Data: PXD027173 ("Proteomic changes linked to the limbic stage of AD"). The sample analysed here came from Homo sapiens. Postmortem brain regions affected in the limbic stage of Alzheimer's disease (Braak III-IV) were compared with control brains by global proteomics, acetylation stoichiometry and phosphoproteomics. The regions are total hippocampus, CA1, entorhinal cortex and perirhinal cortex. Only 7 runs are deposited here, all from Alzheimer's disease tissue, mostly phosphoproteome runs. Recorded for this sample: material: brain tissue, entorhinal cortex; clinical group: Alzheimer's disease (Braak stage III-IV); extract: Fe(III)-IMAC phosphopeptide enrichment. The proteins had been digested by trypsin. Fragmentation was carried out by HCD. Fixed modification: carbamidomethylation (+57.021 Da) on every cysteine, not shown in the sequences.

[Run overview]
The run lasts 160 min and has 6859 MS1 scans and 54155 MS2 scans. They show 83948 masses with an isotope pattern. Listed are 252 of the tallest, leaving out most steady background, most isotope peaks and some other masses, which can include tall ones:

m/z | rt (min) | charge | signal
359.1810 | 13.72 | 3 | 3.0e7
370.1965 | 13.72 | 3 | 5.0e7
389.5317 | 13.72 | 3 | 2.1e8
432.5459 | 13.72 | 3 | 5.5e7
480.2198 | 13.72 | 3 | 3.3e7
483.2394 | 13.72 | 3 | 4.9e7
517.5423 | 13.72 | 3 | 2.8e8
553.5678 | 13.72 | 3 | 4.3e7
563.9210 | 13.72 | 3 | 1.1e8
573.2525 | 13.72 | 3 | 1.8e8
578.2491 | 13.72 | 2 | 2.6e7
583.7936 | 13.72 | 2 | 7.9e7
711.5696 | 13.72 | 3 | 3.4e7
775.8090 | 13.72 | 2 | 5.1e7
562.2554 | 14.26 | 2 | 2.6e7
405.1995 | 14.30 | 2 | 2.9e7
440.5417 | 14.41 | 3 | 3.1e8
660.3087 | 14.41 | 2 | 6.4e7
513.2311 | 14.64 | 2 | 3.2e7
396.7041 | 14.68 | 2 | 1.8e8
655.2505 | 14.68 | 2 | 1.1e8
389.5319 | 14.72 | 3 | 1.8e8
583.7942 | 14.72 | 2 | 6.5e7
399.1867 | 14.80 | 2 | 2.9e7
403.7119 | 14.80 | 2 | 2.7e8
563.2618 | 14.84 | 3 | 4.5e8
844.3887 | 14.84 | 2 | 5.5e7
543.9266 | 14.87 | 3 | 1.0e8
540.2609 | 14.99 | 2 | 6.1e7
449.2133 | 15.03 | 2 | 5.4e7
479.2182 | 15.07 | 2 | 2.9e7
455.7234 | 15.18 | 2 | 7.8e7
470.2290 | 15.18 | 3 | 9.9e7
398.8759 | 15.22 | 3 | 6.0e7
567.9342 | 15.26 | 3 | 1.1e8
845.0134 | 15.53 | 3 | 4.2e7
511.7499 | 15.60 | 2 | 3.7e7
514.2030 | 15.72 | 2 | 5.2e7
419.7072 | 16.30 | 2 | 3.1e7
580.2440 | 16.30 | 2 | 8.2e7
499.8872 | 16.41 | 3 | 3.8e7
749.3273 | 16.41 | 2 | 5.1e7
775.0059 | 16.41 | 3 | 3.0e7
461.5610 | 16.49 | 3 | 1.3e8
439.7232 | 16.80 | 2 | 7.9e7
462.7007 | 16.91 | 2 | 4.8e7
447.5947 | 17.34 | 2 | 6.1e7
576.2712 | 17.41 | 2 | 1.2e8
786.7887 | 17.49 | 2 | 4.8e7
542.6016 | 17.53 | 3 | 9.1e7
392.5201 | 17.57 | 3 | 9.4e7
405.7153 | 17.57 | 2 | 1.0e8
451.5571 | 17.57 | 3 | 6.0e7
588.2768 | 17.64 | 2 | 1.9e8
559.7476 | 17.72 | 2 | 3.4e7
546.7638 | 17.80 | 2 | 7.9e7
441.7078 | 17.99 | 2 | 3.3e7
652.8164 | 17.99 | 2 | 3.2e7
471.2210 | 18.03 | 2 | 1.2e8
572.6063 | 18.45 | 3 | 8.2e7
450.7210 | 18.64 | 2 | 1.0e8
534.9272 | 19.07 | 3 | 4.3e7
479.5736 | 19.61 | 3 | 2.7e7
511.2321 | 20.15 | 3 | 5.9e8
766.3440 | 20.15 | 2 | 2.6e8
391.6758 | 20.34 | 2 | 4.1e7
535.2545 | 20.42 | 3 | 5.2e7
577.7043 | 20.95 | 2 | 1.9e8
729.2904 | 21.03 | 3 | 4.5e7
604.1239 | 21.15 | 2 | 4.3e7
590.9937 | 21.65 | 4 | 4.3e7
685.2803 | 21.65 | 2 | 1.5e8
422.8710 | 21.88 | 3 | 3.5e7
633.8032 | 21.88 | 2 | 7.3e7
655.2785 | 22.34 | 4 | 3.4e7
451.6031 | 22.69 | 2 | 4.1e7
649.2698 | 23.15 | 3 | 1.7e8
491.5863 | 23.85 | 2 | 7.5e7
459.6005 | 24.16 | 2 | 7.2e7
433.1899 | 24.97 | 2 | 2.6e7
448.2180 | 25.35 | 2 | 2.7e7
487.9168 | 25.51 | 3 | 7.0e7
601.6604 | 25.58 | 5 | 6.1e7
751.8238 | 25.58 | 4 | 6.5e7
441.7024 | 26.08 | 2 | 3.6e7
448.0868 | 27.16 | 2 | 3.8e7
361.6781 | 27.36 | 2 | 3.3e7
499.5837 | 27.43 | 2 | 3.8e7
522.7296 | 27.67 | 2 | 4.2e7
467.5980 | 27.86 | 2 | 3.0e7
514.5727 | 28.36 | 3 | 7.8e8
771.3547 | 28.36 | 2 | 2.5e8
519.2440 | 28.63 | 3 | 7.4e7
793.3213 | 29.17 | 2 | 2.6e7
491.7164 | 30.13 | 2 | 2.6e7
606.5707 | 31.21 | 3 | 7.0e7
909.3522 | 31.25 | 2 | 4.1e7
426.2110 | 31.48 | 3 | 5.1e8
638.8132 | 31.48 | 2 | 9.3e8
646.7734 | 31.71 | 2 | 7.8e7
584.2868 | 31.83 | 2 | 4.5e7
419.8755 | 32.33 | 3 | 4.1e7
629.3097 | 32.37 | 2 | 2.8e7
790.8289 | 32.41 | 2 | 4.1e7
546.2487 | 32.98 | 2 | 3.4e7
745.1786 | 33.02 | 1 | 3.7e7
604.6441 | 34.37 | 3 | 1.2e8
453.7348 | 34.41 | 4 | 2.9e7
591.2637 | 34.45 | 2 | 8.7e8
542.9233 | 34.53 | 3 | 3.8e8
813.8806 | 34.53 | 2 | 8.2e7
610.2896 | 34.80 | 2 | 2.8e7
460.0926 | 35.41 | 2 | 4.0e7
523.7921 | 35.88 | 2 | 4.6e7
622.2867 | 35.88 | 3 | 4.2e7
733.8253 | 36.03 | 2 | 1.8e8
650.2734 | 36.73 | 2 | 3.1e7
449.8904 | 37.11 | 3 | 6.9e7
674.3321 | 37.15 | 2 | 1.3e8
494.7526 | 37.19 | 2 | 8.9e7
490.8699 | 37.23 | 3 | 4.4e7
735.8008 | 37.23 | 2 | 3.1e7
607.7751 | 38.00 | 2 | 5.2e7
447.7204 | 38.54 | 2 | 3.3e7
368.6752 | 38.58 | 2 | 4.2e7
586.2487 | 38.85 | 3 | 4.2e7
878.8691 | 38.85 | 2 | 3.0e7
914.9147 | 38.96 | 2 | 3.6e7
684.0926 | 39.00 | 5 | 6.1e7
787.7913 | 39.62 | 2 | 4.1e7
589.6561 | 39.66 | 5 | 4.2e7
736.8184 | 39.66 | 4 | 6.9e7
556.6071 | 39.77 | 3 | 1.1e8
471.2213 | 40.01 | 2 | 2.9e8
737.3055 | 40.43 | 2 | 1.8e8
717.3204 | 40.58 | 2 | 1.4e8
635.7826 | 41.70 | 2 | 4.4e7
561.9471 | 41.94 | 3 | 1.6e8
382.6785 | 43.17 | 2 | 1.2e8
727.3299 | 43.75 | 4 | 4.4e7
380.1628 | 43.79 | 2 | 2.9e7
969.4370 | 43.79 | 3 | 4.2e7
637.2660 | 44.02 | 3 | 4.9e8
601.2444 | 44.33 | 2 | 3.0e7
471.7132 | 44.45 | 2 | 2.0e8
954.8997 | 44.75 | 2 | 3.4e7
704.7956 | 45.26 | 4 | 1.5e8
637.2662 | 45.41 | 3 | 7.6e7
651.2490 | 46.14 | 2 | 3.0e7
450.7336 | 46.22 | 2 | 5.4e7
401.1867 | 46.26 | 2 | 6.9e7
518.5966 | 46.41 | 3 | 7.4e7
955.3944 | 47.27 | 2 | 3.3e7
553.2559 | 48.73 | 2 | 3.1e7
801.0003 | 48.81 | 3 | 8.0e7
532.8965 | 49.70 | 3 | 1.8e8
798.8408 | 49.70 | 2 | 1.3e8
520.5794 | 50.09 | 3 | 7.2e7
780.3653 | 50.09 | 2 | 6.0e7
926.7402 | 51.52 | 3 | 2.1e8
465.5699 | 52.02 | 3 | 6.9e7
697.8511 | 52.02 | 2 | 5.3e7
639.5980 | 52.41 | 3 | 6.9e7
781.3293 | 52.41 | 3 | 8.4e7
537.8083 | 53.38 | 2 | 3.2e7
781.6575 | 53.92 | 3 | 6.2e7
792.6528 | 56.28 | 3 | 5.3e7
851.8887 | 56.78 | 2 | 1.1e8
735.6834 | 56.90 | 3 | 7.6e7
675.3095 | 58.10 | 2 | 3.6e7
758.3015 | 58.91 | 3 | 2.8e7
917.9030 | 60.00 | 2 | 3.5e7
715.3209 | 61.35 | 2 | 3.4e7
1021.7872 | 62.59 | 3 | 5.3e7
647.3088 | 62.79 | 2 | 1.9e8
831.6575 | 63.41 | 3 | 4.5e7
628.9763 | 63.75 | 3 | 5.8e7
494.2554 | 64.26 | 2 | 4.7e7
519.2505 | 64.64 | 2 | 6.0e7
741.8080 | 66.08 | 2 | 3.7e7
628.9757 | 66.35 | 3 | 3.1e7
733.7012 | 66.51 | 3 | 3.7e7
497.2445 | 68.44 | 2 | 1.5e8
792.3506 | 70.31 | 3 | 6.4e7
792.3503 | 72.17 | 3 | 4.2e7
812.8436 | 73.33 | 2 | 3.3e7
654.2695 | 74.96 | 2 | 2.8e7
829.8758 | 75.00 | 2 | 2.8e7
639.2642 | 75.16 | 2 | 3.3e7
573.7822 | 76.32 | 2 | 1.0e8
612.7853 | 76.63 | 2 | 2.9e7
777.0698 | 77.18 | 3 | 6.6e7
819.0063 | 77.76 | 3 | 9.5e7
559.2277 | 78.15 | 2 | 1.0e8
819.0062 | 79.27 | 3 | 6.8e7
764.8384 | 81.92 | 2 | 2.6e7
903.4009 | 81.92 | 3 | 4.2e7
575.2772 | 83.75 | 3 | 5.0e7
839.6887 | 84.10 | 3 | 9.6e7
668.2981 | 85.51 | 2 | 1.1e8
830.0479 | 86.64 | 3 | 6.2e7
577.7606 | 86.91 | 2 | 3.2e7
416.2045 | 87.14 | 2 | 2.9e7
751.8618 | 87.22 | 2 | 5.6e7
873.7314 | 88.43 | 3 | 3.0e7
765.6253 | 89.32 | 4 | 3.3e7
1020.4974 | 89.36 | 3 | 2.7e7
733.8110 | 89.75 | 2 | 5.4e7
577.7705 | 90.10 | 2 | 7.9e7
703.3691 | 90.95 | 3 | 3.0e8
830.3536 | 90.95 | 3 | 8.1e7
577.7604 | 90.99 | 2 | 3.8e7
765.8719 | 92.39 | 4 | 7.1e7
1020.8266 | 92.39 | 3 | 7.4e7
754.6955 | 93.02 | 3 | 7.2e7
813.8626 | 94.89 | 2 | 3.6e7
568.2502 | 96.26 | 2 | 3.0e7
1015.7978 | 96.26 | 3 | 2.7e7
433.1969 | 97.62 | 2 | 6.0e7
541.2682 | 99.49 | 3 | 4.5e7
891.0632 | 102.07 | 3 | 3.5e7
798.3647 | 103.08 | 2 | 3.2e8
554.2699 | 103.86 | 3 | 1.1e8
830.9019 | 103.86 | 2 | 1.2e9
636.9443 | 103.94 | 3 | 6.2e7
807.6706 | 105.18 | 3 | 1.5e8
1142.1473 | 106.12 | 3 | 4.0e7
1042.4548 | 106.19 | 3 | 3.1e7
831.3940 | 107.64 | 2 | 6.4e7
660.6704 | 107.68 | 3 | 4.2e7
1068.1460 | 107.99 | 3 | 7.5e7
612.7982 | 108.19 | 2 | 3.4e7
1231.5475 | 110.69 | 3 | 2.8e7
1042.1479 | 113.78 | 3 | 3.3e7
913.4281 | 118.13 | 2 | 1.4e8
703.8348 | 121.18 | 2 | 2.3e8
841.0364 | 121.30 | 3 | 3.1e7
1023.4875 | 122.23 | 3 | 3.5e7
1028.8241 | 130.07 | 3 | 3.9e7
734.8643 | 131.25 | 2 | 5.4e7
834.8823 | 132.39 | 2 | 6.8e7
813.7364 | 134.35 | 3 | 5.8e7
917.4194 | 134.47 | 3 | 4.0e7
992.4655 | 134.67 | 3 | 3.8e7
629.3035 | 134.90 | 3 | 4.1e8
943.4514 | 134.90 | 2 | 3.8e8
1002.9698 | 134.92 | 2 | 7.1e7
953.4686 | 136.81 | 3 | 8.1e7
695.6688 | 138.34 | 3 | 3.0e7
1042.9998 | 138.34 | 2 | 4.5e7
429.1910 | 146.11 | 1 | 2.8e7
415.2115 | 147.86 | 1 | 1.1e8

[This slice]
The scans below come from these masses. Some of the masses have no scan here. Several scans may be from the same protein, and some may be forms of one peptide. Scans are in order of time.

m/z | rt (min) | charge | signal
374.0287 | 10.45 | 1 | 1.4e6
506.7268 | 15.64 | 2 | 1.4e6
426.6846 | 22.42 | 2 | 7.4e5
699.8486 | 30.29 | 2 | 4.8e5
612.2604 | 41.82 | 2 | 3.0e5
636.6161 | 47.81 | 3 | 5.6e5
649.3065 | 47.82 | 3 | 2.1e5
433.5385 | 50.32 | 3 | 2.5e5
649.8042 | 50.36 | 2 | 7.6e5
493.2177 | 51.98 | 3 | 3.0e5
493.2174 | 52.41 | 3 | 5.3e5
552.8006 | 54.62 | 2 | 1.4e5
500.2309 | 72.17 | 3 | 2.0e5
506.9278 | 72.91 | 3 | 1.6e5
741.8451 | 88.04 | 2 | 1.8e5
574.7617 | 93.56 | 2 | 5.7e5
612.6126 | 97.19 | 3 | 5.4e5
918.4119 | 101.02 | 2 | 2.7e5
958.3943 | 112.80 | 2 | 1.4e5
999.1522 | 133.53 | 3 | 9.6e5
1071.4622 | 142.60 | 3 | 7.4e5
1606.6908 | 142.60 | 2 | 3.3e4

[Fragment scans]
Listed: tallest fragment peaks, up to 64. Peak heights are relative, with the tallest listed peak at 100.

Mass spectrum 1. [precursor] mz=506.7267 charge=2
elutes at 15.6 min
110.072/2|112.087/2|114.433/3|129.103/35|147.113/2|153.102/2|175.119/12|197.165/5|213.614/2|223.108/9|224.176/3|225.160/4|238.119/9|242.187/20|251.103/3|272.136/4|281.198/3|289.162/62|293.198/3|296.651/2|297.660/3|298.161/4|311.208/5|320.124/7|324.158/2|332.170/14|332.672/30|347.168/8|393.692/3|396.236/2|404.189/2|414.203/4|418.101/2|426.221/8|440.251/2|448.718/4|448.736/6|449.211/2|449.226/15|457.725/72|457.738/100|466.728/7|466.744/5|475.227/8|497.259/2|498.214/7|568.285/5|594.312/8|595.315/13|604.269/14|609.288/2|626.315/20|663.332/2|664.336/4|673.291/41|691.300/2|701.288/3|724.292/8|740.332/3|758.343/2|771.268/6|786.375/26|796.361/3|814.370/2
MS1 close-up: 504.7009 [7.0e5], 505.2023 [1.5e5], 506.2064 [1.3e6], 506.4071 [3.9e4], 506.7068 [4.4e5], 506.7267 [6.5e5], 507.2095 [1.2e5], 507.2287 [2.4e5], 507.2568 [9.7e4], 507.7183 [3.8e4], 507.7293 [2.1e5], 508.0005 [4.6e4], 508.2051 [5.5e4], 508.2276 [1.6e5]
Peptide: KLS(+79.97)EADNR (99%)
Source protein: Translocon-associated protein subunit gamma (SSR3, Q9UNL2)
Peak labels: 112.087 is imm(R-NH3) | 175.119 is y1 | 224.176 is b2-H2O | 225.160 is b2-NH3 | 238.119 is y4^2+ | 242.187 is b2 | 272.136 is y2-NH3 | 289.162 is y2 | 311.208 is b3-H3PO4 | 393.692 is y7-H3PO4^2+ | 404.189 is y3 | 440.251 is b4-H3PO4 | 457.738 is prec-H3PO4^2+ | 475.227 is y4 | 498.214 is prec-NH3^2+ | 604.269 is y5 | 626.315 is b6-H3PO4 | 673.291 is y6-H3PO4 | 724.292 is b6 | 771.268 is y6 | 786.375 is y7-H3PO4

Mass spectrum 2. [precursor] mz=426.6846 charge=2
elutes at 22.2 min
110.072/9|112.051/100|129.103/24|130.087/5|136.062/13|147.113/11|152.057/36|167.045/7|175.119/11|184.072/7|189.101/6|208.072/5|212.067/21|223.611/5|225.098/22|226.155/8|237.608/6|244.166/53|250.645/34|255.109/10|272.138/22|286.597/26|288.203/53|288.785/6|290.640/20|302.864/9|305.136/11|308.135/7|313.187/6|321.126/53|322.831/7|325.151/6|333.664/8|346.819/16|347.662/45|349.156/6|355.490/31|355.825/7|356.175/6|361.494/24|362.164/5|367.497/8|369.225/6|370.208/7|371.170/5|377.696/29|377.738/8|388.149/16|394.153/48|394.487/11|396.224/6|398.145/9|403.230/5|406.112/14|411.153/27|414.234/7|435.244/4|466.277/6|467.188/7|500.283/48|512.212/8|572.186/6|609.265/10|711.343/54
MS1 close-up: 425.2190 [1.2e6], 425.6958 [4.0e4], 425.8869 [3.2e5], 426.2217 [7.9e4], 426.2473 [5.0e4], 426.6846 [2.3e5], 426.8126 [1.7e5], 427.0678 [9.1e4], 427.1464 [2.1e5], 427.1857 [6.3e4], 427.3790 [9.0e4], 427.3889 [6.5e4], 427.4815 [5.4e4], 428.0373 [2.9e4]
Peptide: AS(+79.97)NPDLR (99%)
Source protein: TRAF2 and NCK-interacting protein kinase (TNIK, Q9UKE5) (or a close relative)
Peak labels: 175.119 is y1 | 250.645 is y4^2+ | 255.109 is b3-H3PO4 | 288.203 is y2 | 377.696 is prec-H3PO4^2+ | 403.230 is y3 | 467.188 is b5-H3PO4 | 500.283 is y4

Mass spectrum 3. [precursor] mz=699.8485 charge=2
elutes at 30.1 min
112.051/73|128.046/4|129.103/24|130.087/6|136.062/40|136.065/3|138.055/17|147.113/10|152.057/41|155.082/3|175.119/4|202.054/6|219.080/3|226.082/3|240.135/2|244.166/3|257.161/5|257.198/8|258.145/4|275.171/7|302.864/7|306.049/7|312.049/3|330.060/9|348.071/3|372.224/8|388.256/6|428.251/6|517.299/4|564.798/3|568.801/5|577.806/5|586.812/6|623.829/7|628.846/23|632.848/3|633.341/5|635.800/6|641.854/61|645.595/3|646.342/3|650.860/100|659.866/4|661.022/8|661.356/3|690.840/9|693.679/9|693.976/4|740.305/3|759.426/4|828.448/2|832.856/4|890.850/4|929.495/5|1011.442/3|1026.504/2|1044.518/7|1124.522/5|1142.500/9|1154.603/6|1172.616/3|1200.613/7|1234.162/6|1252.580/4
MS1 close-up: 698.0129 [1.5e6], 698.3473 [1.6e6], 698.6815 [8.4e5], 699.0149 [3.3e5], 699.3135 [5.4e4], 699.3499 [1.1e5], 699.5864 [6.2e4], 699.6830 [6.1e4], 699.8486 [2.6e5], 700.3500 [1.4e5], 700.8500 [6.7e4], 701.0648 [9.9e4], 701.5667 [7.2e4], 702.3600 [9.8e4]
Peptide: KKDTS(+79.97)LEELQK (75%); KKDT(+79.97)SLEELQK (25%)
Source protein: Stathmin-3 (STMN3, Q9NZ72)
Peak labels, taking the likeliest candidate: 129.103 is y1-H2O | 130.087 is y1-NH3 | 147.113 is y1 | 257.161 is y2-H2O | 257.198 is b2 | 258.145 is y2-NH3 | 275.171 is y2 | 372.224 is b3 | 388.256 is y3 | 517.299 is y4 | 577.806 is b10-H3PO4^2+ | 586.812 is y10-H3PO4^2+ | 635.800 is y10^2+ | 646.342 is y5 | 650.860 is prec-H3PO4^2+ | 690.840 is prec-H2O^2+ | 759.426 is y6 | 828.448 is y7-H3PO4 | 929.495 is y8-H3PO4 | 1011.442 is b8 | 1044.518 is y9-H3PO4 | 1124.522 is b9 | 1142.500 is y9 | 1154.603 is b10-H3PO4 | 1172.616 is y10-H3PO4 | 1252.580 is b10

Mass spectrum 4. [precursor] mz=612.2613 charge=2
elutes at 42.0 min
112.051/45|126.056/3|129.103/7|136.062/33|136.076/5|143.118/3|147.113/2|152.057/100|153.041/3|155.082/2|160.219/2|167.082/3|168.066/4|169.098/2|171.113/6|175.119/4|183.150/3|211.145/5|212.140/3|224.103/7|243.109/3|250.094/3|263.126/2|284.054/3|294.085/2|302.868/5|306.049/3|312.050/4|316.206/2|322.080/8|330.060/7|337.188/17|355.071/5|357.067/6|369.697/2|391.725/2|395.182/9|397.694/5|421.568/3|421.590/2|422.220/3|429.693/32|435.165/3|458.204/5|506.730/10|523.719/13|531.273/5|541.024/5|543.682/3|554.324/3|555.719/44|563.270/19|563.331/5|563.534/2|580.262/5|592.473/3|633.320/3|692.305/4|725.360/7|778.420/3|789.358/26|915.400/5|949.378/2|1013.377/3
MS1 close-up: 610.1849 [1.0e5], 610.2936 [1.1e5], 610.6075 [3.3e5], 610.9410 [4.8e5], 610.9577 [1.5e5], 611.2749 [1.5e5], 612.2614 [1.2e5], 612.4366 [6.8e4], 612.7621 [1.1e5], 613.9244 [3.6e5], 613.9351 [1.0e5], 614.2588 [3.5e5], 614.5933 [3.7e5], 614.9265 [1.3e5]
Peptide: IPGS(+79.97)PPESM(+15.99)GR (99%)
Source protein: Rab GDP dissociation inhibitor beta (GDI2, P50395)
Peak labels: 175.119 is y1 | 183.150 is a2 | 211.145 is b2 | 322.080 is int. PGS(+79.97) | 337.188 is b4-H3PO4 | 395.182 is y7^2+ | 429.693 is y8-H3PO4^2+ | 435.165 is b4 | 458.204 is y9-H3PO4^2+ | 506.730 is y10-H3PO4^2+ | 523.719 is y10-CH4SO^2+ | 555.719 is y10^2+ | 563.270 is prec-H3PO4^2+ | 580.262 is prec-CH4SO^2+ | 692.305 is y6 | 725.360 is y7-CH4SO | 789.358 is y7 | 915.400 is y9-H3PO4 | 949.378 is y9-CH4SO | 1013.377 is y9

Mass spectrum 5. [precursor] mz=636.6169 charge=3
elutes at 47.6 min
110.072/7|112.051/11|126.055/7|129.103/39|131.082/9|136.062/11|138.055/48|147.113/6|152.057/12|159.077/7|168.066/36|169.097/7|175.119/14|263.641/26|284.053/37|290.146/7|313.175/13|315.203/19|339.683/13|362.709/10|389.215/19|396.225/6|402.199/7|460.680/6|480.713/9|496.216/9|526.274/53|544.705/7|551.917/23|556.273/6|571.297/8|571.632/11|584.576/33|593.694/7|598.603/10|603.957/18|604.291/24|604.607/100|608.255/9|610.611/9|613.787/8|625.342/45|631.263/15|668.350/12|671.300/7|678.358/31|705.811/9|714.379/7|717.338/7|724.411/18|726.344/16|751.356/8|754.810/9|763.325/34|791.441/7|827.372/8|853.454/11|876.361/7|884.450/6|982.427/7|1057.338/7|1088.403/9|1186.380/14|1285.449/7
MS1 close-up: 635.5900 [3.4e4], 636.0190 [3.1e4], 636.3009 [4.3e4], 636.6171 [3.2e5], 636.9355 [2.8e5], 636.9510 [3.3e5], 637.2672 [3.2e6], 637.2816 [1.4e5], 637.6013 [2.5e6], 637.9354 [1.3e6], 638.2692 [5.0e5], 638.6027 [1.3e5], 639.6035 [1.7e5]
Peptide: ANSKS(+79.97)EGS(+79.97)PVLPHEPAK (50%); ANS(+79.97)KSEGS(+79.97)PVLPHEPAK (30%); ANS(+79.97)KS(+79.97)EGSPVLPHEPAK (10%)
Source protein: TRAF2 and NCK-interacting protein kinase (TNIK, Q9UKE5)
Peak labels, taking the likeliest candidate: 110.072 is imm(H) | 129.103 is y1-H2O | 147.113 is y1 | 315.203 is y3 | 339.683 is y6^2+ | 396.225 is y7^2+ | 460.680 is b9-H3PO4^2+ | 603.957 is prec-H3PO4^3+ | 604.291 is prec-H3PO4^3+ M+1 | 678.358 is y6 | 791.441 is y7

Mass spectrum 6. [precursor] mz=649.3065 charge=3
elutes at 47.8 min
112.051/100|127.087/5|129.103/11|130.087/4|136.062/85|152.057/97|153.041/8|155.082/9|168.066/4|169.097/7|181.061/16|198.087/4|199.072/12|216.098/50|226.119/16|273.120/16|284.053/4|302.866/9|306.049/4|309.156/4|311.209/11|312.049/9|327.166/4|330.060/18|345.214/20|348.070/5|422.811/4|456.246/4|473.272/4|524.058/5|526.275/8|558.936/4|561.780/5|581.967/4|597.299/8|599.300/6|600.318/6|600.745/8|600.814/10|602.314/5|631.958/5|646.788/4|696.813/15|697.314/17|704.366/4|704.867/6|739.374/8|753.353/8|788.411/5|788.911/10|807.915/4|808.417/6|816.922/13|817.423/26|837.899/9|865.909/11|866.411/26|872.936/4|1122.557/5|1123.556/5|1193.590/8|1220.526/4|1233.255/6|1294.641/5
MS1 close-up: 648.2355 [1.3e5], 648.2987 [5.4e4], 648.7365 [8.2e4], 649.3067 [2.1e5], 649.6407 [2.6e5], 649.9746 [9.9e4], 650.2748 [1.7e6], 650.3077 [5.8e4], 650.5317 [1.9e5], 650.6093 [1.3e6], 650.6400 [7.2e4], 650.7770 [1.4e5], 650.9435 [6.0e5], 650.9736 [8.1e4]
Peptide: SQGPALTASQS(+79.97)VHEQPTK (60%); SQGPALTAS(+79.97)QSVHEQPTK (35%)
Source protein: TRAF2 and NCK-interacting protein kinase (TNIK, Q9UKE5)
Peak labels, taking the likeliest candidate: 129.103 is y1-H2O | 130.087 is y1-NH3 | 198.087 is b2-H2O | 199.072 is b2-NH3 | 216.098 is b2 | 226.119 is int. GPA | 273.120 is b3 | 309.156 is int. QPT-H2O | 327.166 is int. QPT | 345.214 is y3 | 456.246 is y4-NH3 | 473.272 is y4 | 561.780 is y10-H3PO4^2+ | 597.299 is y11-H3PO4^2+ | 602.314 is y5 | 696.813 is y12^2+ | 697.314 is y12^2+ M+1 | 704.366 is y13-H3PO4^2+ | 704.867 is y13-H3PO4^2+ M+1 | 739.374 is y6 | 753.353 is y13^2+ | 788.411 is y15-H3PO4^2+ | 788.911 is y15-H3PO4^2+ M+1 | 816.922 is y16-H3PO4^2+ | 865.909 is y16^2+ | 1122.557 is y10-H3PO4 | 1123.556 is y10-H3PO4 M+1 | 1193.590 is y11-H3PO4 | 1220.526 is y10 | 1294.641 is y12-H3PO4

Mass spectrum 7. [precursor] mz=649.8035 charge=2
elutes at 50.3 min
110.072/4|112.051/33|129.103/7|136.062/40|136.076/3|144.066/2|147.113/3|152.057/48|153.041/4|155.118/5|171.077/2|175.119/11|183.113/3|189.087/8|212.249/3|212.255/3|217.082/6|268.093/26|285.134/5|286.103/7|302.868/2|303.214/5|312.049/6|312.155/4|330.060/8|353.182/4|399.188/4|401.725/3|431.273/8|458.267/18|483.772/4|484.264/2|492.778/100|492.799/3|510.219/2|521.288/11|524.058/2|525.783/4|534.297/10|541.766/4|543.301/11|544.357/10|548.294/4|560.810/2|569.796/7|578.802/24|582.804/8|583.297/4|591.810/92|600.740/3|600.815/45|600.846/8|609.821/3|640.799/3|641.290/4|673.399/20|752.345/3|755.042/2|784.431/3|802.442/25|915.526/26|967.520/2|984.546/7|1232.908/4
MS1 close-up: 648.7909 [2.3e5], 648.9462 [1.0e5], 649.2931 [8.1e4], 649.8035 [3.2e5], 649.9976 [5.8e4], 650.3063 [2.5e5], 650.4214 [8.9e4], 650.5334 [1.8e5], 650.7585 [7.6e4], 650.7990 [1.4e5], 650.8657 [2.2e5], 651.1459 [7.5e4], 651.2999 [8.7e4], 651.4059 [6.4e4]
Peptide: DTS(+79.97)LEELQKR (99%)
Source protein: Stathmin-3 (STMN3, Q9NZ72)
Peak labels: 175.119 is y1 | 189.087 is a2 | 217.082 is b2 | 286.103 is b3-H3PO4 | 303.214 is y2 | 399.188 is b4-H3PO4 | 401.725 is y6^2+ | 431.273 is y3 | 458.267 is y7^2+ | 492.778 is y8-H3PO4^2+ | 541.766 is y8^2+ | 543.301 is y9-H3PO4^2+ | 544.357 is y4 | 600.815 is prec-H3PO4^2+ | 640.799 is prec-H2O^2+ | 641.290 is prec-NH3^2+ | 673.399 is y5 | 784.431 is y6-H2O | 802.442 is y6 | 915.526 is y7 | 984.546 is y8-H3PO4

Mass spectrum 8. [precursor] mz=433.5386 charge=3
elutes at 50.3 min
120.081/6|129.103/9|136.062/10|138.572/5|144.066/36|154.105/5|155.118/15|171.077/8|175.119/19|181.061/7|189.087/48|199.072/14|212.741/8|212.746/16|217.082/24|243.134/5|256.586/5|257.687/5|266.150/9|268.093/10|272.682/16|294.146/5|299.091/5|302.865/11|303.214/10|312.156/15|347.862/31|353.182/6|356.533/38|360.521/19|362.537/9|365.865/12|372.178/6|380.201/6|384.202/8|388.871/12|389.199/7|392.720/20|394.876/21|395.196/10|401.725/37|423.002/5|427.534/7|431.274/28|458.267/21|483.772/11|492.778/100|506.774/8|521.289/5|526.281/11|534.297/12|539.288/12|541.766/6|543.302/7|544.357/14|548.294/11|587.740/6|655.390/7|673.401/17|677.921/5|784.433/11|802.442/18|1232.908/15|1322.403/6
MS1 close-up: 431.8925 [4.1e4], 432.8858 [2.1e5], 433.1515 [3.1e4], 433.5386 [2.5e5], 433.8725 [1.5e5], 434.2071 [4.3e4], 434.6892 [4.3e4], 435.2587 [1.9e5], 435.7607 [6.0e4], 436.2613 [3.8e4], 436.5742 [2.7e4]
Same neutral mass as scan 7, in a different charge state and at about the same time. The peaks in common include that scan's y2, y3, y4, y5, y6, y6^2+, y7^2+ and y8^2+.
Peptide: DTS(+79.97)LEELQKR (99%)
Source protein: Stathmin-3 (STMN3, Q9NZ72)
Peak labels: 175.119 is y1 | 189.087 is a2 | 199.072 is b2-H2O | 217.082 is b2 | 243.134 is int. LE | 272.682 is y4^2+ | 303.214 is y2 | 372.178 is int. LEE | 392.720 is y6-H2O^2+ | 395.196 is y9^3+ | 401.725 is y6^2+ | 427.534 is prec-H2O^3+ | 431.274 is y3 | 458.267 is y7^2+ | 492.778 is y8-H3PO4^2+ | 541.766 is y8^2+ | 543.302 is y9-H3PO4^2+ | 544.357 is y4 | 655.390 is y5-H2O | 673.401 is y5 | 784.433 is y6-H2O | 802.442 is y6

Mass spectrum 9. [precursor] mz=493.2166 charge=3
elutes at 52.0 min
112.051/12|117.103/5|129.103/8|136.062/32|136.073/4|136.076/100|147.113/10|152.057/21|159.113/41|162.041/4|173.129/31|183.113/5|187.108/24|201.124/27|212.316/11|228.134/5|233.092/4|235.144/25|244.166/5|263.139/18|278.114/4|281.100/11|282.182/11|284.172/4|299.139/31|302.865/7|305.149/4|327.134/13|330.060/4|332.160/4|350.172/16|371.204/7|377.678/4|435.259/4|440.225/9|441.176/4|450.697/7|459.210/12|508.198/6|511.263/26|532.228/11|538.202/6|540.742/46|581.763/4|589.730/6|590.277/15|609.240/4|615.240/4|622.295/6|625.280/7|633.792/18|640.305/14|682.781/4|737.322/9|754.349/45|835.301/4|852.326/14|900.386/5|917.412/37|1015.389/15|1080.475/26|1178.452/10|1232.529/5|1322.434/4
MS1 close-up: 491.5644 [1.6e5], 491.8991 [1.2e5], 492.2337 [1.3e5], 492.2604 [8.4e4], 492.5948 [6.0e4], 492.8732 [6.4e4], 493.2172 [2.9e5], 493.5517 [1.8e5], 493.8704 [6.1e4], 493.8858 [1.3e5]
Peptide: ISVYYNEAS(+79.97)SHK (90%); ISVYYNEASS(+79.97)HK (5%)
Source protein: Tubulin beta-3 chain (TUBB3, Q13509)
Peak labels, taking the likeliest candidate: 129.103 is y1-H2O | 136.076 is imm(Y) | 147.113 is y1 | 159.113 is int. SV-CO | 173.129 is a2 | 183.113 is b2-H2O | 187.108 is int. SV | 201.124 is b2 | 235.144 is int. VY-CO | 263.139 is int. VY | 278.114 is int. YN | 282.182 is b3-H2O | 284.172 is y2 | 299.139 is int. YY-CO | 327.134 is int. YY | 332.160 is int. SVY-H2O | 350.172 is int. SVY | 371.204 is y3 | 377.678 is y7-H3PO4^2+ | 440.225 is y4-H3PO4 | 441.176 is int. YYN | 459.210 is y8-H3PO4^2+ | 508.198 is y8^2+ | 511.263 is y5-H3PO4 | 538.202 is y4 | 540.742 is y9-H3PO4^2+ | 589.730 is y9^2+ | 590.277 is y10-H3PO4^2+ | 609.240 is y5 | 633.792 is y11-H3PO4^2+ | 640.305 is y6-H3PO4 | 682.781 is y11^2+ | 754.349 is y7-H3PO4 | 835.301 is y7-NH3 | 852.326 is y7 | 917.412 is y8-H3PO4 | 1015.389 is y8 | 1080.475 is y9-H3PO4 | 1178.452 is y9

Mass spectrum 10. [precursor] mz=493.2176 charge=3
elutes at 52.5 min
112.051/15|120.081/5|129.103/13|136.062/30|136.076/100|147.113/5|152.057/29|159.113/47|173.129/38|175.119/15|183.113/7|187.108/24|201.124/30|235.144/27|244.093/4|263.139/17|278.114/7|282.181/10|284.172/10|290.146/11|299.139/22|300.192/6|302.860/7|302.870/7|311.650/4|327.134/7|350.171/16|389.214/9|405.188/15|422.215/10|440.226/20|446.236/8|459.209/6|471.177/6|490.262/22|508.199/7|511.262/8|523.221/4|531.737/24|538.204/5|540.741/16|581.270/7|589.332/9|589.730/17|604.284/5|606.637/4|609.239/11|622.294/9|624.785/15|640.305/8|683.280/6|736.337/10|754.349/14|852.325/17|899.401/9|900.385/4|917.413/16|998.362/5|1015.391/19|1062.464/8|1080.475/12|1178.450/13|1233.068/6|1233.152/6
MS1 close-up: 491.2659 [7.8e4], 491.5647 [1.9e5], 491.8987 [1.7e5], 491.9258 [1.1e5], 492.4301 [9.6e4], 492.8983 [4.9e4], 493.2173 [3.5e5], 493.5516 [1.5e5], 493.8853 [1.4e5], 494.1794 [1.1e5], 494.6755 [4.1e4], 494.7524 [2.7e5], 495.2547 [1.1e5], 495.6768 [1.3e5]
Same precursor as scan 9. A modification may sit on another residue here, which would move the fragments between the two sites. Recurring here: that scan's y2, y4, y5, y7, y8, y8^2+, y9 and y9^2+.
Peptide: ISVYYNEASS(+79.97)HK (70%); ISVYYNEAS(+79.97)SHK (30%)
Source protein: Tubulin beta-3 chain (TUBB3, Q13509)
Peak labels, taking the likeliest candidate: 129.103 is y1-H2O | 136.076 is imm(Y) | 147.113 is y1 | 159.113 is int. SV-CO | 173.129 is a2 | 183.113 is b2-H2O | 187.108 is int. SV | 201.124 is b2 | 235.144 is int. VY-CO | 244.093 is int. NE | 263.139 is int. VY | 278.114 is int. YN | 282.181 is b3-H2O | 284.172 is y2 | 299.139 is int. YY-CO | 300.192 is b3 | 327.134 is int. YY | 350.171 is int. SVY | 440.226 is y4-H3PO4 | 459.209 is y8-H3PO4^2+ | 508.199 is y8^2+ | 511.262 is y5-H3PO4 | 538.204 is y4 | 540.741 is y9-H3PO4^2+ | 589.730 is y9^2+ | 609.239 is y5 | 640.305 is y6-H3PO4 | 754.349 is y7-H3PO4 | 852.325 is y7 | 917.413 is y8-H3PO4 | 998.362 is y8-NH3 | 1015.391 is y8 | 1080.475 is y9-H3PO4 | 1178.450 is y9

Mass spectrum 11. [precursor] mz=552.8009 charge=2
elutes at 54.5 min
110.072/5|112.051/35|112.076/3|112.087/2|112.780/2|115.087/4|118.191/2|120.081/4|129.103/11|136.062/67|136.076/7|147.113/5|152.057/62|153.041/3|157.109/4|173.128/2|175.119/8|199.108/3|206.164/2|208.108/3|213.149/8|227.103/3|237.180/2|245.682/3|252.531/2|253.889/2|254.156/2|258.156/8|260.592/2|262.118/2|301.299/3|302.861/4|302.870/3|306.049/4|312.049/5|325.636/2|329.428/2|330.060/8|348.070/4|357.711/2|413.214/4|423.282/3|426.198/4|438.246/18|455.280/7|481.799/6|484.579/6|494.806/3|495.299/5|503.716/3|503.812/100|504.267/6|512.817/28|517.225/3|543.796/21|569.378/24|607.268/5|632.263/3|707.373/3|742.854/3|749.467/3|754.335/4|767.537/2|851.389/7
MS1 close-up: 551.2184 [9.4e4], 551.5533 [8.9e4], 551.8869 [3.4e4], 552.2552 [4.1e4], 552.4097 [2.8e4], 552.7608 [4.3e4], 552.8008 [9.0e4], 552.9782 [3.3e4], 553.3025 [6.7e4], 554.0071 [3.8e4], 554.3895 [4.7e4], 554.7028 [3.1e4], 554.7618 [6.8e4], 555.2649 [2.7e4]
Peptide: RTPT(+79.97)PLALR (90%)
Source protein: Ankyrin-1 (ANK1, P16157)
Peak labels: 112.087 is imm(R-NH3) | 157.109 is y1-H2O | 175.119 is y1 | 258.156 is b2 | 438.246 is b4-H3PO4 | 503.812 is prec-H3PO4^2+ | 543.796 is prec-H2O^2+ | 569.378 is y5 | 749.467 is y7-H3PO4

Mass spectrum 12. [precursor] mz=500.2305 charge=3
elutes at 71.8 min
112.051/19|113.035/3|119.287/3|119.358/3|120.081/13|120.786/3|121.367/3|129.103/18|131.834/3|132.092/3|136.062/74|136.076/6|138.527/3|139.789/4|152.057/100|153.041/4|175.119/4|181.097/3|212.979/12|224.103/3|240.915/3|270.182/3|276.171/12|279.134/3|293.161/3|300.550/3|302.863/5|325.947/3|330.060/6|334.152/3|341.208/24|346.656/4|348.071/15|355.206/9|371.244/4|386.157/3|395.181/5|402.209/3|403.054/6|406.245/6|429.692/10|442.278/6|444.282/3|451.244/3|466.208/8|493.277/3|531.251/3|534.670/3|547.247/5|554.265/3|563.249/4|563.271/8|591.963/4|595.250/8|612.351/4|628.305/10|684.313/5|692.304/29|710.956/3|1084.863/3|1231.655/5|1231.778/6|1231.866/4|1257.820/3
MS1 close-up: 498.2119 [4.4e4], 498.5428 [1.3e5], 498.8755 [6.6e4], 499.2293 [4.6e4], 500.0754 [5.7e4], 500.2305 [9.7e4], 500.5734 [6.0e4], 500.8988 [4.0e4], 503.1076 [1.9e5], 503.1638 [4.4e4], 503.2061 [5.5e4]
Against scan 4, this peptide measures about 275.16 Da heavier. The peaks in common include that scan's y1, y6 and y7^2+.
Peptide: FKIPGS(+79.97)PPESM(+15.99)GR (99%)
Source protein: Rab GDP dissociation inhibitor beta (GDI2, P50395)
Peak labels: 120.081 is imm(F) | 175.119 is y1 | 276.171 is b2 | 346.656 is y6^2+ | 355.206 is b7-H3PO4^2+ | 371.244 is b3-H2O | 395.181 is y7^2+ | 402.209 is y4-CH4SO | 429.692 is y8-H3PO4^2+ | 466.208 is y4 | 531.251 is y5-CH4SO | 563.271 is y11-H3PO4^2+ | 595.250 is y5 | 612.351 is b6-H3PO4 | 628.305 is y6-CH4SO | 692.304 is y6

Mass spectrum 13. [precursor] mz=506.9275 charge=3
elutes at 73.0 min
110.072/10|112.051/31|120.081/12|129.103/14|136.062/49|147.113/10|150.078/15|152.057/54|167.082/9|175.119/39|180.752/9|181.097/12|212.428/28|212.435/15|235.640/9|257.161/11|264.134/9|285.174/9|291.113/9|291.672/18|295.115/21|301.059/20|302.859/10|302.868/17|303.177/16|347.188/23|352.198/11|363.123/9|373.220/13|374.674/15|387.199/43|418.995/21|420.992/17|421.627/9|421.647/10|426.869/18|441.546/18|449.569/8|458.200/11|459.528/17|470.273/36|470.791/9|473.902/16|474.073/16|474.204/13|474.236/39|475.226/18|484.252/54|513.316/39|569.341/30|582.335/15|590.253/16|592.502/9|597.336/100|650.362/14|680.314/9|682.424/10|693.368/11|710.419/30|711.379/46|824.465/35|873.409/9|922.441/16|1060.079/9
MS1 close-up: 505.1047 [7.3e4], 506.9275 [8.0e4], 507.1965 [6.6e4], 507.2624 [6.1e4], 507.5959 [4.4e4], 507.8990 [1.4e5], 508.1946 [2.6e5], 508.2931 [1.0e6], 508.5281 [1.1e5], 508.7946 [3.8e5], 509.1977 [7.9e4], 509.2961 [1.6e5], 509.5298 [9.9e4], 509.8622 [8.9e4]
Peptide: RTEPILES(+79.97)PLQR (99%)
Source protein: TRAF2 and NCK-interacting protein kinase (TNIK, Q9UKE5)
Peak labels: 175.119 is y1 | 257.161 is y4^2+ | 291.672 is y5-H3PO4^2+ | 303.177 is y2 | 387.199 is b3 | 484.252 is b4 | 513.316 is y4 | 569.341 is a5 | 582.335 is y5-H3PO4 | 597.336 is b5 | 680.314 is y5 | 682.424 is a6 | 710.419 is b6 | 711.379 is y6-H3PO4 | 824.465 is y7-H3PO4 | 922.441 is y7

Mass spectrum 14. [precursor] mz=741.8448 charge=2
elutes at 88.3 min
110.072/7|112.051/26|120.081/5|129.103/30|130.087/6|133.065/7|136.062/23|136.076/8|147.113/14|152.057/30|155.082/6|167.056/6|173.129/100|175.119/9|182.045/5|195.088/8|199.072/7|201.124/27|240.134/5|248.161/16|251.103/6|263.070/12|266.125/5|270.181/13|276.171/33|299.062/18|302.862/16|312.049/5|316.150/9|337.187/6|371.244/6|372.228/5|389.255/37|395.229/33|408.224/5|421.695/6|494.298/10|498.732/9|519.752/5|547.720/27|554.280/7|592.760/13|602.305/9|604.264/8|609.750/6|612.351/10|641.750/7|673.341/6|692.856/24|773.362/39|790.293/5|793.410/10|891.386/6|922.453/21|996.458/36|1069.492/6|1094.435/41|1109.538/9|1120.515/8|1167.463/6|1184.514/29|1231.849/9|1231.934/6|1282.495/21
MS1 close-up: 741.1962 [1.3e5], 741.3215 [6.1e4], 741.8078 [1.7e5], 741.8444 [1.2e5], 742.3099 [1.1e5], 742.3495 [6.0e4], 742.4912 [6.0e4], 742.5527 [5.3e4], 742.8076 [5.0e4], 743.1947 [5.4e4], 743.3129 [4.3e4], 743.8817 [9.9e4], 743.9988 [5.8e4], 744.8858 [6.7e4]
Peptide: FKIPGS(+79.97)PPESMGR (99%)
Source protein: Rab GDP dissociation inhibitor beta (GDI2, P50395)
Peak labels: 120.081 is imm(F) | 175.119 is y1 | 276.171 is b2 | 371.244 is b3-H2O | 372.228 is b3-NH3 | 389.255 is b3 | 421.695 is y8-H3PO4^2+ | 498.732 is y10-H3PO4^2+ | 547.720 is y10^2+ | 604.264 is y11^2+ | 612.351 is b6-H3PO4 | 692.856 is prec-H3PO4^2+ | 773.362 is y7 | 996.458 is y10-H3PO4 | 1094.435 is y10 | 1109.538 is y11-H3PO4 | 1120.515 is b10

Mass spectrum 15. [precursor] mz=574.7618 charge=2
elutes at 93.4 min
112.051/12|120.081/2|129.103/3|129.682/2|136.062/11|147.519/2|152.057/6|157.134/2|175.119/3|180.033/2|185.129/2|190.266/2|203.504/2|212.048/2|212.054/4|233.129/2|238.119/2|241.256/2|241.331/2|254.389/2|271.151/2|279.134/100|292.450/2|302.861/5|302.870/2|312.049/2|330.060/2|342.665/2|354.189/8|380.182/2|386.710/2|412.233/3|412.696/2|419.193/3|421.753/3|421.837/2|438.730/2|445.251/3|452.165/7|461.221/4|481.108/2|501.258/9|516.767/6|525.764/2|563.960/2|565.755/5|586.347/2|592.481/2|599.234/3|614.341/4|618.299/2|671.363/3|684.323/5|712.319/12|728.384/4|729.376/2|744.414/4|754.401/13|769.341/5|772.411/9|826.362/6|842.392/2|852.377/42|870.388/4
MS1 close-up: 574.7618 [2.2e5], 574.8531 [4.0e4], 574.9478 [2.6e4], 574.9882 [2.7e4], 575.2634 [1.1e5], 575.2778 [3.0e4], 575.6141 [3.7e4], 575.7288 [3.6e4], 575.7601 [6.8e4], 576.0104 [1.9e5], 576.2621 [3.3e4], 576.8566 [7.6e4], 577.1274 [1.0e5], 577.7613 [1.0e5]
Peptide: RNT(+79.97)FIGTPY (99%)
Source protein: TRAF2 and NCK-interacting protein kinase (TNIK, Q9UKE5) (or a close relative)
Peak labels: 120.081 is imm(F) | 271.151 is b2 | 279.134 is y2 | 354.189 is b3-H3PO4 | 380.182 is y3 | 386.710 is b7-H3PO4^2+ | 419.193 is y4-H2O | 452.165 is b3 | 501.258 is b4-H3PO4 | 565.755 is prec-H2O^2+ | 599.234 is b4 | 614.341 is b5-H3PO4 | 671.363 is b6-H3PO4 | 684.323 is a5 | 712.319 is b5 | 769.341 is b6 | 772.411 is b7-H3PO4 | 842.392 is a7 | 852.377 is b7-H2O | 870.388 is b7

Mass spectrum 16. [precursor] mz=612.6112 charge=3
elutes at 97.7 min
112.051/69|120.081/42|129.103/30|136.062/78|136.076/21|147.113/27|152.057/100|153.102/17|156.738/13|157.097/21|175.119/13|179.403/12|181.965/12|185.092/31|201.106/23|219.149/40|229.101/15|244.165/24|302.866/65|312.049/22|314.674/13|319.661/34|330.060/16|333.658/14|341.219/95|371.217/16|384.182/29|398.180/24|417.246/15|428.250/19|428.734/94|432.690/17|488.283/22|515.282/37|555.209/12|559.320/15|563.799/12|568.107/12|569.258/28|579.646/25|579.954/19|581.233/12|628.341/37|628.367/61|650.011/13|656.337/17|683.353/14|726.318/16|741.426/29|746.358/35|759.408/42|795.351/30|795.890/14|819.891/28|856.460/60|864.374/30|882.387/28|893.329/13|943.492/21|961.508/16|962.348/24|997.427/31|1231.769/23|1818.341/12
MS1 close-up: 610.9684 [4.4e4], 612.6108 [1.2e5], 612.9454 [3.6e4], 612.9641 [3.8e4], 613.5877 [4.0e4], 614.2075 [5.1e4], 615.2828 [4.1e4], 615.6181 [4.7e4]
Peptide: SPSDLS(+79.97)PESPMLSSPPK (85%); SPS(+79.97)DLSPESPMLSSPPK (10%); S(+79.97)PSDLSPESPMLSSPPK (5%)
Source protein: Stathmin-3 (STMN3, Q9NZ72)
Peak labels, taking the likeliest candidate: 129.103 is y1-H2O | 147.113 is y1 | 157.097 is a2 | 185.092 is b2 | 244.165 is y2 | 341.219 is y3 | 428.250 is y4 | 428.734 is y8^2+ | 515.282 is y5 | 569.258 is b6-H3PO4 | 579.954 is prec-H3PO4^3+ | 628.367 is y6 | 759.408 is y7 | 795.351 is b8-H3PO4 | 856.460 is y8 | 882.387 is b9-H3PO4 | 893.329 is b8 | 943.492 is y9 | 962.348 is b9-H2O

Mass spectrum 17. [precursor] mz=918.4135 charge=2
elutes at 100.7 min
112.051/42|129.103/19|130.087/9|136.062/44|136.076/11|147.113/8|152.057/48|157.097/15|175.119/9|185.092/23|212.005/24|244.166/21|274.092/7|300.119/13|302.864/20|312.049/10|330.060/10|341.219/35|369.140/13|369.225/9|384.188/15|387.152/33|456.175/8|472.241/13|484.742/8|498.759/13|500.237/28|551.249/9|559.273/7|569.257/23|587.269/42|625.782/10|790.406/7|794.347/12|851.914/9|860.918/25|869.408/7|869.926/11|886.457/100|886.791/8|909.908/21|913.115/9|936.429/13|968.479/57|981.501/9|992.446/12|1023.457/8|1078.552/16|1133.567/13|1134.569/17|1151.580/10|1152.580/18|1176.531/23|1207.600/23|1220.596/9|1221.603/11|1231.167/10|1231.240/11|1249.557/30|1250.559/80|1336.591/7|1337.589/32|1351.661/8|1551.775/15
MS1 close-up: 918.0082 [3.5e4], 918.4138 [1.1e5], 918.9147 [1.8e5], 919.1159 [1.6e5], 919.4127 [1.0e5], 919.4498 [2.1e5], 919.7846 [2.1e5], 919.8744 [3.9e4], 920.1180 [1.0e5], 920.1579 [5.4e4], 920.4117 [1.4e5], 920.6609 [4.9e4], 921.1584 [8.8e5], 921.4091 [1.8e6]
The same neutral mass as scan 16, at another charge, but 3 min later. A modification may sit on another residue here, which would move the fragments between the two sites. Shared peaks include that scan's b2, y1, y2 and y3.
Peptide: SPSDLSPESPMLSS(+79.97)PPK (75%); SPSDLSPESPMLS(+79.97)SPPK (20%)
Source protein: Stathmin-3 (STMN3, Q9NZ72)
Peak labels, taking the likeliest candidate: 129.103 is y1-H2O | 130.087 is y1-NH3 | 147.113 is y1 | 157.097 is a2 | 185.092 is b2 | 244.166 is y2 | 300.119 is int. PSD | 341.219 is y3 | 369.140 is b4-H2O | 387.152 is b4 | 472.241 is a5 | 500.237 is b5 | 559.273 is a6 | 569.257 is b6-H2O | 587.269 is b6 | 936.429 is y8 | 1023.457 is y9 | 1151.580 is y11-H3PO4 | 1249.557 is y11 | 1336.591 is y12

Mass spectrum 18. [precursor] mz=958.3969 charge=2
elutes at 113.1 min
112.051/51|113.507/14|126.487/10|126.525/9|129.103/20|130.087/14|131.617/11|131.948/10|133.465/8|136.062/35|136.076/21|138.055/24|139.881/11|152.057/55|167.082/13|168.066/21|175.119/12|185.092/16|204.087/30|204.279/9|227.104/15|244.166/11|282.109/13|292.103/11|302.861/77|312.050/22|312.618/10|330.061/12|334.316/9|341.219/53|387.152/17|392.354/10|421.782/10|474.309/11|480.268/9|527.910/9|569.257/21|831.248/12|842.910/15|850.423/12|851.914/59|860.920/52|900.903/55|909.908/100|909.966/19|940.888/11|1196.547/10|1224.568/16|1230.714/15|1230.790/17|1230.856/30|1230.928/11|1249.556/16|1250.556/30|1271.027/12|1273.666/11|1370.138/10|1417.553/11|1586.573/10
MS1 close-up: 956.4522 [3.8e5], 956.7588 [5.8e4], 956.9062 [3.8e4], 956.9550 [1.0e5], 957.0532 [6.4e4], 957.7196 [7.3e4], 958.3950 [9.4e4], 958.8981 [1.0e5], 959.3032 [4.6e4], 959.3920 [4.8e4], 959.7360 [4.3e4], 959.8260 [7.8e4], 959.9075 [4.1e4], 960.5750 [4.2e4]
Relative to scan 16, this peptide measures about 79.97 Da heavier. Recurring here: that scan's b2, y2 and y3.
Peptide: SPSDLS(+79.97)PESPMLSS(+79.97)PPK (50%); SPSDLS(+79.97)PES(+79.97)PMLSSPPK (20%); SPSDLS(+79.97)PESPMLS(+79.97)SPPK (10%)
Source protein: Stathmin-3 (STMN3, Q9NZ72)
Peak labels, taking the likeliest candidate: 129.103 is y1-H2O | 130.087 is y1-NH3 | 167.082 is b2-H2O | 185.092 is b2 | 244.166 is y2 | 341.219 is y3 | 387.152 is b4 | 569.257 is b6-H3PO4 | 1249.556 is y11

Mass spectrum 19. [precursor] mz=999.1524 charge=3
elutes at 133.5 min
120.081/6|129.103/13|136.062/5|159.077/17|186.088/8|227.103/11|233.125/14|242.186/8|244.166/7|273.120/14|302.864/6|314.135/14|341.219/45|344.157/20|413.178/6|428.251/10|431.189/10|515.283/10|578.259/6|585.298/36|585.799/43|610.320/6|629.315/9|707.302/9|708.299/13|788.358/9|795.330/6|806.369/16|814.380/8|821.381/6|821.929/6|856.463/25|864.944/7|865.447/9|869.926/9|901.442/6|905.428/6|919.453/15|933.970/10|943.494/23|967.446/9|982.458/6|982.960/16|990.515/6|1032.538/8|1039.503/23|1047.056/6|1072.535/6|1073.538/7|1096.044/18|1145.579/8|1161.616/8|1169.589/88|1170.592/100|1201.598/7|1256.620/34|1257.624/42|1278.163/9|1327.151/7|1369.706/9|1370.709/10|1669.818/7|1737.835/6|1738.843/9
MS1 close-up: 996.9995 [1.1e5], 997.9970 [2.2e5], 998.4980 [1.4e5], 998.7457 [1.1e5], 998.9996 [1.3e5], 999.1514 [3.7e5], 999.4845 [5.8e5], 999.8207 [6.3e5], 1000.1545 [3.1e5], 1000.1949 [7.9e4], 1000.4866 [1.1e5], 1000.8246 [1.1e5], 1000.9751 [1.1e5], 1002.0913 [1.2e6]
Relative to scan 16, the neutral mass is about 1159.62 Da heavier. Recurring here: that scan's y2, y3, y4, y5, y8 and y9.
Peptide: ASGQSFEVILKS(+79.97)PSDLSPESPMLSSPPK (80%); ASGQSFEVILKSPS(+79.97)DLSPESPMLSSPPK (15%)
Source protein: Stathmin-3 (STMN3, Q9NZ72)
Peak labels, taking the likeliest candidate: 120.081 is imm(F) | 129.103 is y1-H2O | 159.077 is b2 | 186.088 is int. GQ | 227.103 is int. PE | 242.186 is int. LK | 244.166 is y2 | 273.120 is int. SGQ | 314.135 is int. SPE | 341.219 is y3 | 344.157 is b4 | 413.178 is b5-H2O | 428.251 is y4 | 431.189 is b5 | 515.283 is y5 | 578.259 is b6 | 585.298 is y11^2+ | 585.799 is y11^2+ M+1 | 707.302 is b7 | 788.358 is b8-H2O | 806.369 is b8 | 856.463 is y8 | 864.944 is b17-H3PO4^2+ | 865.447 is b17-H3PO4^2+ M+1 | 901.442 is b9-H2O | 905.428 is b17-NH3^2+ | 919.453 is b9 | 943.494 is y9 | 982.458 is y18^2+ | 1032.538 is b10 | 1072.535 is y10 | 1073.538 is y10 M+1 | 1169.589 is y11 | 1170.592 is y11 M+1 | 1256.620 is y12 | 1257.624 is y12 M+1 | 1369.706 is y13 | 1370.709 is y13 M+1 | 1737.835 is y17-H3PO4 | 1738.843 is y17-H3PO4 M+1

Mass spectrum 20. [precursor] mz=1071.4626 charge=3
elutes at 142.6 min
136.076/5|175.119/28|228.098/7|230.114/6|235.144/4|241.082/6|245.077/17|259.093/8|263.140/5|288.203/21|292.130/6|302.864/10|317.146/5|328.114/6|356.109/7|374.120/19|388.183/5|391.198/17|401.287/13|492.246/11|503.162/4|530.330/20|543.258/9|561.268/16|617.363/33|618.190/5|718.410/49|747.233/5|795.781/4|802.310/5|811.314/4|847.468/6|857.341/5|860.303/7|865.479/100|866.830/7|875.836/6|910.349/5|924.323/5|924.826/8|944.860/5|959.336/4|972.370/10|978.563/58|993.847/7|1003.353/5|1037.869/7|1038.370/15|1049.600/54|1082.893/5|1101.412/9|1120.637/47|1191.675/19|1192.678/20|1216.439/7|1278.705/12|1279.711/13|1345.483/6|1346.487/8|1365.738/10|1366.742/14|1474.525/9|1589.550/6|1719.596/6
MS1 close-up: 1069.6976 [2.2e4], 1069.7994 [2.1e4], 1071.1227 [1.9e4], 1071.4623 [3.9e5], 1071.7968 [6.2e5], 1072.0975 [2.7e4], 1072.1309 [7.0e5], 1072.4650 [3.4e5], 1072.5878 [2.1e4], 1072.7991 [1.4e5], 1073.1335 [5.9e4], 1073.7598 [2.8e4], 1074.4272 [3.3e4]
Peptide: VYQTS(+79.97)PTDEDEEDEESSAAALFTSELLR (95%)
Source protein: TRAF2 and NCK-interacting protein kinase (TNIK, Q9UKE5)
Peak labels: 136.076 is imm(Y) | 175.119 is y1 | 230.114 is int. QT | 235.144 is a2 | 241.082 is int. EE-H2O | 245.077 is int. DE | 259.093 is int. EE | 263.140 is b2 | 288.203 is y2 | 292.130 is int. YQ | 317.146 is int. SSAA | 356.109 is int. EDE-H2O | 374.120 is int. EDE | 391.198 is b3 | 401.287 is y3 | 492.246 is b4 | 503.162 is int. EDEE | 530.330 is y4 | 561.268 is b5-H3PO4 | 617.363 is y5 | 718.410 is y6 | 847.468 is y7-H2O | 857.341 is b7 | 865.479 is y7 | 972.370 is b8 | 978.563 is y8 | 1049.600 is y9 | 1101.412 is b9 | 1120.637 is y10 | 1191.675 is y11 | 1192.678 is y11 M+1 | 1216.439 is b10 | 1278.705 is y12 | 1279.711 is y12 M+1 | 1345.483 is b11 | 1346.487 is b11 M+1 | 1365.738 is y13 | 1366.742 is y13 M+1 | 1474.525 is b12 | 1589.550 is b13

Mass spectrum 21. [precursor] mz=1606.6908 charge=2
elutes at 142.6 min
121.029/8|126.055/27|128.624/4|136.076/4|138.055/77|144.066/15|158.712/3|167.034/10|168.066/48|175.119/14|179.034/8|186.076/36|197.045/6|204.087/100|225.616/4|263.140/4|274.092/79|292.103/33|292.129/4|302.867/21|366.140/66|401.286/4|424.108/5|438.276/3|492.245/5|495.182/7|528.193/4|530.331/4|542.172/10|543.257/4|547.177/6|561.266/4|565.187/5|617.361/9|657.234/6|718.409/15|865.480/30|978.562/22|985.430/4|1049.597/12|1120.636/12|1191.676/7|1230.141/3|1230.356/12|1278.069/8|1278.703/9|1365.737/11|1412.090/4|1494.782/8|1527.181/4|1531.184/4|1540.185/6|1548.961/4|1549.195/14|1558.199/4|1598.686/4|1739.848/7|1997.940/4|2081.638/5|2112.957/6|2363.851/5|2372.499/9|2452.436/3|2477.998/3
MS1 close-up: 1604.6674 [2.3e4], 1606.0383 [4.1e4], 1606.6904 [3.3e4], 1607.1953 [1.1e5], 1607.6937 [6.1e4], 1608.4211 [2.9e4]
The same neutral mass as scan 20, in a different charge state and at about the same time. The peaks in common include that scan's y6, y7, y8, y9, y10, y11, y12 and y13.
Peptide: VYQTS(+79.97)PTDEDEEDEESSAAALFTSELLR (90%); VYQTSPT(+79.97)DEDEEDEESSAAALFTSELLR (10%)
Source protein: TRAF2 and NCK-interacting protein kinase (TNIK, Q9UKE5)
Peak labels, taking the likeliest candidate: 136.076 is imm(Y) | 175.119 is y1 | 263.140 is b2 | 401.286 is y3 | 492.245 is b4 | 530.331 is y4 | 561.266 is b5-H3PO4 | 617.361 is y5 | 718.409 is y6 | 865.480 is y7 | 978.562 is y8 | 1049.597 is y9 | 1120.636 is y10 | 1191.676 is y11 | 1278.703 is y12 | 1365.737 is y13 | 1494.782 is y14

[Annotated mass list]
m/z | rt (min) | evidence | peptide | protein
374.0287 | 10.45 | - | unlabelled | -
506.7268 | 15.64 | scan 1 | KLS(+79.97)EADNR | SSR3
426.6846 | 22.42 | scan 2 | AS(+79.97)NPDLR | TNIK (or a close relative)
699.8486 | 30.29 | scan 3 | KKDTS(+79.97)LEELQK (site uncertain) | STMN3
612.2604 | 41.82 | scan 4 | IPGS(+79.97)PPESM(+15.99)GR | GDI2
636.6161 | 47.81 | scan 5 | ANSKS(+79.97)EGS(+79.97)PVLPHEPAK (site uncertain) | TNIK
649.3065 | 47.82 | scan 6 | SQGPALTASQS(+79.97)VHEQPTK (site uncertain) | TNIK
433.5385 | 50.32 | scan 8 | DTS(+79.97)LEELQKR | STMN3
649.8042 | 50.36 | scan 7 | DTS(+79.97)LEELQKR | STMN3
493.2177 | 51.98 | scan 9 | ISVYYNEAS(+79.97)SHK (site uncertain) | TUBB3
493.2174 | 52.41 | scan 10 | ISVYYNEASS(+79.97)HK (site uncertain) | TUBB3
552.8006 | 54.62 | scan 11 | RTPT(+79.97)PLALR | ANK1
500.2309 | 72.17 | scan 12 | FKIPGS(+79.97)PPESM(+15.99)GR | GDI2
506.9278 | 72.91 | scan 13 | RTEPILES(+79.97)PLQR | TNIK
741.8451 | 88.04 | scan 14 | FKIPGS(+79.97)PPESMGR | GDI2
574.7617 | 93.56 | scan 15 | RNT(+79.97)FIGTPY | TNIK (or a close relative)
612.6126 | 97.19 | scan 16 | SPSDLS(+79.97)PESPMLSSPPK (site uncertain) | STMN3
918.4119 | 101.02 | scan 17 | SPSDLSPESPMLSS(+79.97)PPK (site uncertain) | STMN3
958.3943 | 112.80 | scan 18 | SPSDLS(+79.97)PESPMLSS(+79.97)PPK (site uncertain) | STMN3
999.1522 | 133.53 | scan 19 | ASGQSFEVILKS(+79.97)PSDLSPESPMLSSPPK (site uncertain) | STMN3
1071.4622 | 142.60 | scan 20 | VYQTS(+79.97)PTDEDEEDEESSAAALFTSELLR | TNIK
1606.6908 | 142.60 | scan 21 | VYQTS(+79.97)PTDEDEEDEESSAAALFTSELLR (site uncertain) | TNIK

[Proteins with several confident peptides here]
- Scans 2, 5, 6, 13, 15, 20 and 21: 6 peptides of TRAF2 and NCK-interacting protein kinase (TNIK, Q9UKE5). These scans cover residues 185-193, 600-617, 706-724, 762-778 and 981-1008 of its 1360 residues. 2 of the peptides could also come from a close relative.
- Scans 3, 7, 8, 16, 17, 18 and 19: 4 peptides of Stathmin-3 (STMN3, Q9NZ72). These scans cover residues 49-88 of its 180 residues.
- Scans 4, 12 and 14: 2 peptides of Rab GDP dissociation inhibitor beta (GDI2, P50395). These scans cover residues 56-68 of its 445 residues.